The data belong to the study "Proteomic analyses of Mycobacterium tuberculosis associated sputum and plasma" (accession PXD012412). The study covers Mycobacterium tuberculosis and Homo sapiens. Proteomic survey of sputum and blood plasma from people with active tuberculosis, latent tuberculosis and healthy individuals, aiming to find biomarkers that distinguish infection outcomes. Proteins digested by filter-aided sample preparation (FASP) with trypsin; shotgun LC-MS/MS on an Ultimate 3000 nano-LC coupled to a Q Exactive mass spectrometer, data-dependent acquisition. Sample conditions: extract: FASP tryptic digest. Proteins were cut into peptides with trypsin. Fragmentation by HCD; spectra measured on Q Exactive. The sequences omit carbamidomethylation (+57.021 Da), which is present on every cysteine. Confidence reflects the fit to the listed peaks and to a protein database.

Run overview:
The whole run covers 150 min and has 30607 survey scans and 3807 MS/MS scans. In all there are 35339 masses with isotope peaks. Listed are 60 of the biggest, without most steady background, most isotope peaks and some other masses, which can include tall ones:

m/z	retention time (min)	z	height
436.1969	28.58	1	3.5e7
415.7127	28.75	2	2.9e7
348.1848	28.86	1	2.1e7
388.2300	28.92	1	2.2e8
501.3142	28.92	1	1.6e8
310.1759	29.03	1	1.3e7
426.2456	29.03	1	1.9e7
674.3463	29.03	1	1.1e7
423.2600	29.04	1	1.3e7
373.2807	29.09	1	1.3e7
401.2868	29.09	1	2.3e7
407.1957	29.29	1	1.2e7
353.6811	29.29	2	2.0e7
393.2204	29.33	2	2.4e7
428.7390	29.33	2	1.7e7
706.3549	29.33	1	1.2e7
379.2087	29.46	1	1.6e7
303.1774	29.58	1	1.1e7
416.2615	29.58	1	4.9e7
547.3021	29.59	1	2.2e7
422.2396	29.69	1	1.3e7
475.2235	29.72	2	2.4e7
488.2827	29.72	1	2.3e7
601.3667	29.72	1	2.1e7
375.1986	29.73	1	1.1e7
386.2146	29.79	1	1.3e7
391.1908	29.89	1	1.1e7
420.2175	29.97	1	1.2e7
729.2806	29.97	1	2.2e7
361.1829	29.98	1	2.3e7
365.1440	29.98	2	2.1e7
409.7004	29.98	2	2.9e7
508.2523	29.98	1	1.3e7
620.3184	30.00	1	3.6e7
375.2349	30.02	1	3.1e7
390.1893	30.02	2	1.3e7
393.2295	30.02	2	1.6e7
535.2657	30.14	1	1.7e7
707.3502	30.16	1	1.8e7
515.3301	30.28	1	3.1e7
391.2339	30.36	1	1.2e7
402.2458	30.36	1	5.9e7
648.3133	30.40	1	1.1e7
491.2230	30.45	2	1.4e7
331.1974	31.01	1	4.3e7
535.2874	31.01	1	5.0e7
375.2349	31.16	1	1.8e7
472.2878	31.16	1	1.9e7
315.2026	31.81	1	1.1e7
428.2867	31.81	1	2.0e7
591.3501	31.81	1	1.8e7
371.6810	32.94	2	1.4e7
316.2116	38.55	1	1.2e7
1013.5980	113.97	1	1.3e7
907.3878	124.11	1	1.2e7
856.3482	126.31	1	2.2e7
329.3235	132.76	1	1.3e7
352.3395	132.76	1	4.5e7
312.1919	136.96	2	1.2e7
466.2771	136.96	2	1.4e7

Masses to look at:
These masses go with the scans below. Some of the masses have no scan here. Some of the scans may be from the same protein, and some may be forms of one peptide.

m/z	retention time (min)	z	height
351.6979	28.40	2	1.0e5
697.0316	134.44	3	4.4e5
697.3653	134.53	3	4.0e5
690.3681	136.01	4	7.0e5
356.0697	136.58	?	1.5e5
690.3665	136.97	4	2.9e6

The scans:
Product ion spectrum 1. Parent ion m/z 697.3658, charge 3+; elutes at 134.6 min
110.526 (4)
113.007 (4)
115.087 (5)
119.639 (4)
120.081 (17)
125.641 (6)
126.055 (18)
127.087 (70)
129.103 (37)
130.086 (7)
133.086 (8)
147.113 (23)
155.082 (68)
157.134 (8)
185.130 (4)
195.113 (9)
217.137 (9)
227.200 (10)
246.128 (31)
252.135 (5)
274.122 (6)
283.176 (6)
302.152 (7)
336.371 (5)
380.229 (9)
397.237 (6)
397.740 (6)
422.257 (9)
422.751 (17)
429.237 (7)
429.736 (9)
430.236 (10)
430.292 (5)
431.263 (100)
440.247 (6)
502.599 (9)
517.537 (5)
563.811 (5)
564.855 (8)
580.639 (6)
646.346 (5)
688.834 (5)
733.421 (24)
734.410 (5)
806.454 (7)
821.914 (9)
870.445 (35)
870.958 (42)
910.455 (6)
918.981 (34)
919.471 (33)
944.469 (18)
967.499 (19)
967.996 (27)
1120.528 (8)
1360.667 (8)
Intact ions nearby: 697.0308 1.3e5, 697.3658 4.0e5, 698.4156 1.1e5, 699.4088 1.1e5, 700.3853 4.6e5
Candidate: GPPGPMGLTGRPGPVGGPGSSGAK isolated at M+2
Reliability: uncertain
Peaks accounted for: 127.087 [a2], 129.103 [y1-H2O], 130.086 [y1-NH3], 147.113 [y1], 155.082 [b2], 252.135 [b3], 302.152 [MGL internal], 910.455 [y21-NH3^2+], 918.981 [y21^2+], 967.499 [y22^2+], 967.996 [y22^2+ 13C]

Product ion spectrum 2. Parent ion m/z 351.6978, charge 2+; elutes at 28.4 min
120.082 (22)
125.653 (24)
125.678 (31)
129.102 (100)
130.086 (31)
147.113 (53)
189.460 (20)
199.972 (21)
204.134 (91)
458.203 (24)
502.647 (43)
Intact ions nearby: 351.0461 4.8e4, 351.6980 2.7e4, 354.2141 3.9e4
Candidate: KGAGGQGK
Reliability: favoured
Peaks accounted for: 129.102 [y1-H2O], 130.086 [y1-NH3], 147.113 [y1], 204.134 [y2]

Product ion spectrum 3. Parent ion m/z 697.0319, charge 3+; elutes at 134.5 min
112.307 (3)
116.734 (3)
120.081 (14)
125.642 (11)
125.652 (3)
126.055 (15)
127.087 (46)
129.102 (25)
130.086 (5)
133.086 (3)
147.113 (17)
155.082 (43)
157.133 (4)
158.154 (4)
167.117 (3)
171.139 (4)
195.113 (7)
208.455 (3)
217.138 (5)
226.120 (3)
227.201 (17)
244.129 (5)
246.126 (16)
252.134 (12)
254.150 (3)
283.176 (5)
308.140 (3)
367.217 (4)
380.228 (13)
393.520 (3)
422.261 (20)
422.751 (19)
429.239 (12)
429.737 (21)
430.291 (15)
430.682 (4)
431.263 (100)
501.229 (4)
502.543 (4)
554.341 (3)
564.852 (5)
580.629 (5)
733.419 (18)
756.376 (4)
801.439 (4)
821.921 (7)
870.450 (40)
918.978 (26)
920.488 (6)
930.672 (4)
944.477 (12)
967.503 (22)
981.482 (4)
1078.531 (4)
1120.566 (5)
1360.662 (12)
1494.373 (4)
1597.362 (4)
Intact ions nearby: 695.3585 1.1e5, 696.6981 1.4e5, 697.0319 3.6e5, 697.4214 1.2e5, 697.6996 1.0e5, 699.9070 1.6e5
Candidate: GPPGPMGLTGRPGPVGGPGSSGAK isolated at M+1
Reliability: outside chance
Peaks accounted for: 127.087 [a2], 129.102 [y1-H2O], 130.086 [y1-NH3], 147.113 [y1], 155.082 [b2], 252.134 [b3], 254.150 [GPV internal], 918.978 [y21^2+], 967.503 [y22^2+]

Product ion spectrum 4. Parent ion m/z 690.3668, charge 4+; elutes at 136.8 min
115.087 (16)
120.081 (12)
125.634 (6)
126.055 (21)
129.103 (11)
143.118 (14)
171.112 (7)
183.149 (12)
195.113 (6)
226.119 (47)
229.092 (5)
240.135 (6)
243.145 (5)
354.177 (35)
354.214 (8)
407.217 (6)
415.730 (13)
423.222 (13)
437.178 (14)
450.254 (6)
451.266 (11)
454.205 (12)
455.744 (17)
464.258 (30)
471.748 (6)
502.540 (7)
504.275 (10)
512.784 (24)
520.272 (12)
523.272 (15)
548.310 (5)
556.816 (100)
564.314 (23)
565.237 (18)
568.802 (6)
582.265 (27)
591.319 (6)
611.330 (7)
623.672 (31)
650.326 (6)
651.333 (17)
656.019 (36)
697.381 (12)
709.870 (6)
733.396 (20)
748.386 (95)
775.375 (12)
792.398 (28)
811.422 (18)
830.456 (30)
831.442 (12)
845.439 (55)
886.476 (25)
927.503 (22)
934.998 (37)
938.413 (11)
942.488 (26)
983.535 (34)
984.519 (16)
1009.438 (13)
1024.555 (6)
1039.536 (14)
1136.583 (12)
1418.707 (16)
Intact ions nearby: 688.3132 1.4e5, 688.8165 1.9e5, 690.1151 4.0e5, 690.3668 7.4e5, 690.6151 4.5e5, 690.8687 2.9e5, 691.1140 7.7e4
Candidate: VDLGVEPHQLDEVQQAFLLTGHRR isolated at M+1
Reliability: outside chance
Peaks accounted for: 120.081 [F immonium], 1024.555 [y17^2+], 1136.583 [b21-H2O^2+]

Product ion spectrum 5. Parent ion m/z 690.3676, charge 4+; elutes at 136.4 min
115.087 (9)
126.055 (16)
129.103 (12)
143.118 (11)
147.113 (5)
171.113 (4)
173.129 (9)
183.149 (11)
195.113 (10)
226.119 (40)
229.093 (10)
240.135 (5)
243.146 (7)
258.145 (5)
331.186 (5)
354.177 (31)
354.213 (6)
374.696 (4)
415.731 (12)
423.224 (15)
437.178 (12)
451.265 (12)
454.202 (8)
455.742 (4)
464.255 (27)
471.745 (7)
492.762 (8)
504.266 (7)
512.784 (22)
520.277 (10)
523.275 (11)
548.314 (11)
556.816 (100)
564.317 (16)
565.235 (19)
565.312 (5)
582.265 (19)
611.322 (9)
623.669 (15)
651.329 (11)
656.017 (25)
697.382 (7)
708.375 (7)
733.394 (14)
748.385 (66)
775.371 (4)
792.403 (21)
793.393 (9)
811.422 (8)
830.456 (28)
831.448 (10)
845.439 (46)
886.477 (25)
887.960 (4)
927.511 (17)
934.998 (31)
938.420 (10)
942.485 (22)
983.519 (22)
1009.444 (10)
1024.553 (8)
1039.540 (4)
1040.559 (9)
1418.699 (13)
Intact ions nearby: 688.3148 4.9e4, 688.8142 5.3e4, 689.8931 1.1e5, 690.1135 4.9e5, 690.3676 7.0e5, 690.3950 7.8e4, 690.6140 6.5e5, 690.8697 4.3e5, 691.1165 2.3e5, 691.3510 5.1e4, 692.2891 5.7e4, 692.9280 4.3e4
Candidate: unassigned

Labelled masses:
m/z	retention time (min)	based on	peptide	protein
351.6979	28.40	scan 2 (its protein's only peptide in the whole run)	KGAGGQGK (uncertain)	FLNA, if the peptide is right (rests on one peptide)
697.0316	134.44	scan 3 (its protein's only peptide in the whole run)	GPPGPMGLTGRPGPVGGPGSSGAK isolated at M+1 (only a guess)	COL11A1, if the peptide is right (rests on one peptide)
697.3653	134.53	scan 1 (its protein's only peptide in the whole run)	GPPGPMGLTGRPGPVGGPGSSGAK isolated at M+2 (uncertain)	COL11A1, if the peptide is right (rests on one peptide)
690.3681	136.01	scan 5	no label	-
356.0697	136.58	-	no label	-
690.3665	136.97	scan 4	VDLGVEPHQLDEVQQAFLLTGHRR isolated at M+1 (only a guess)	-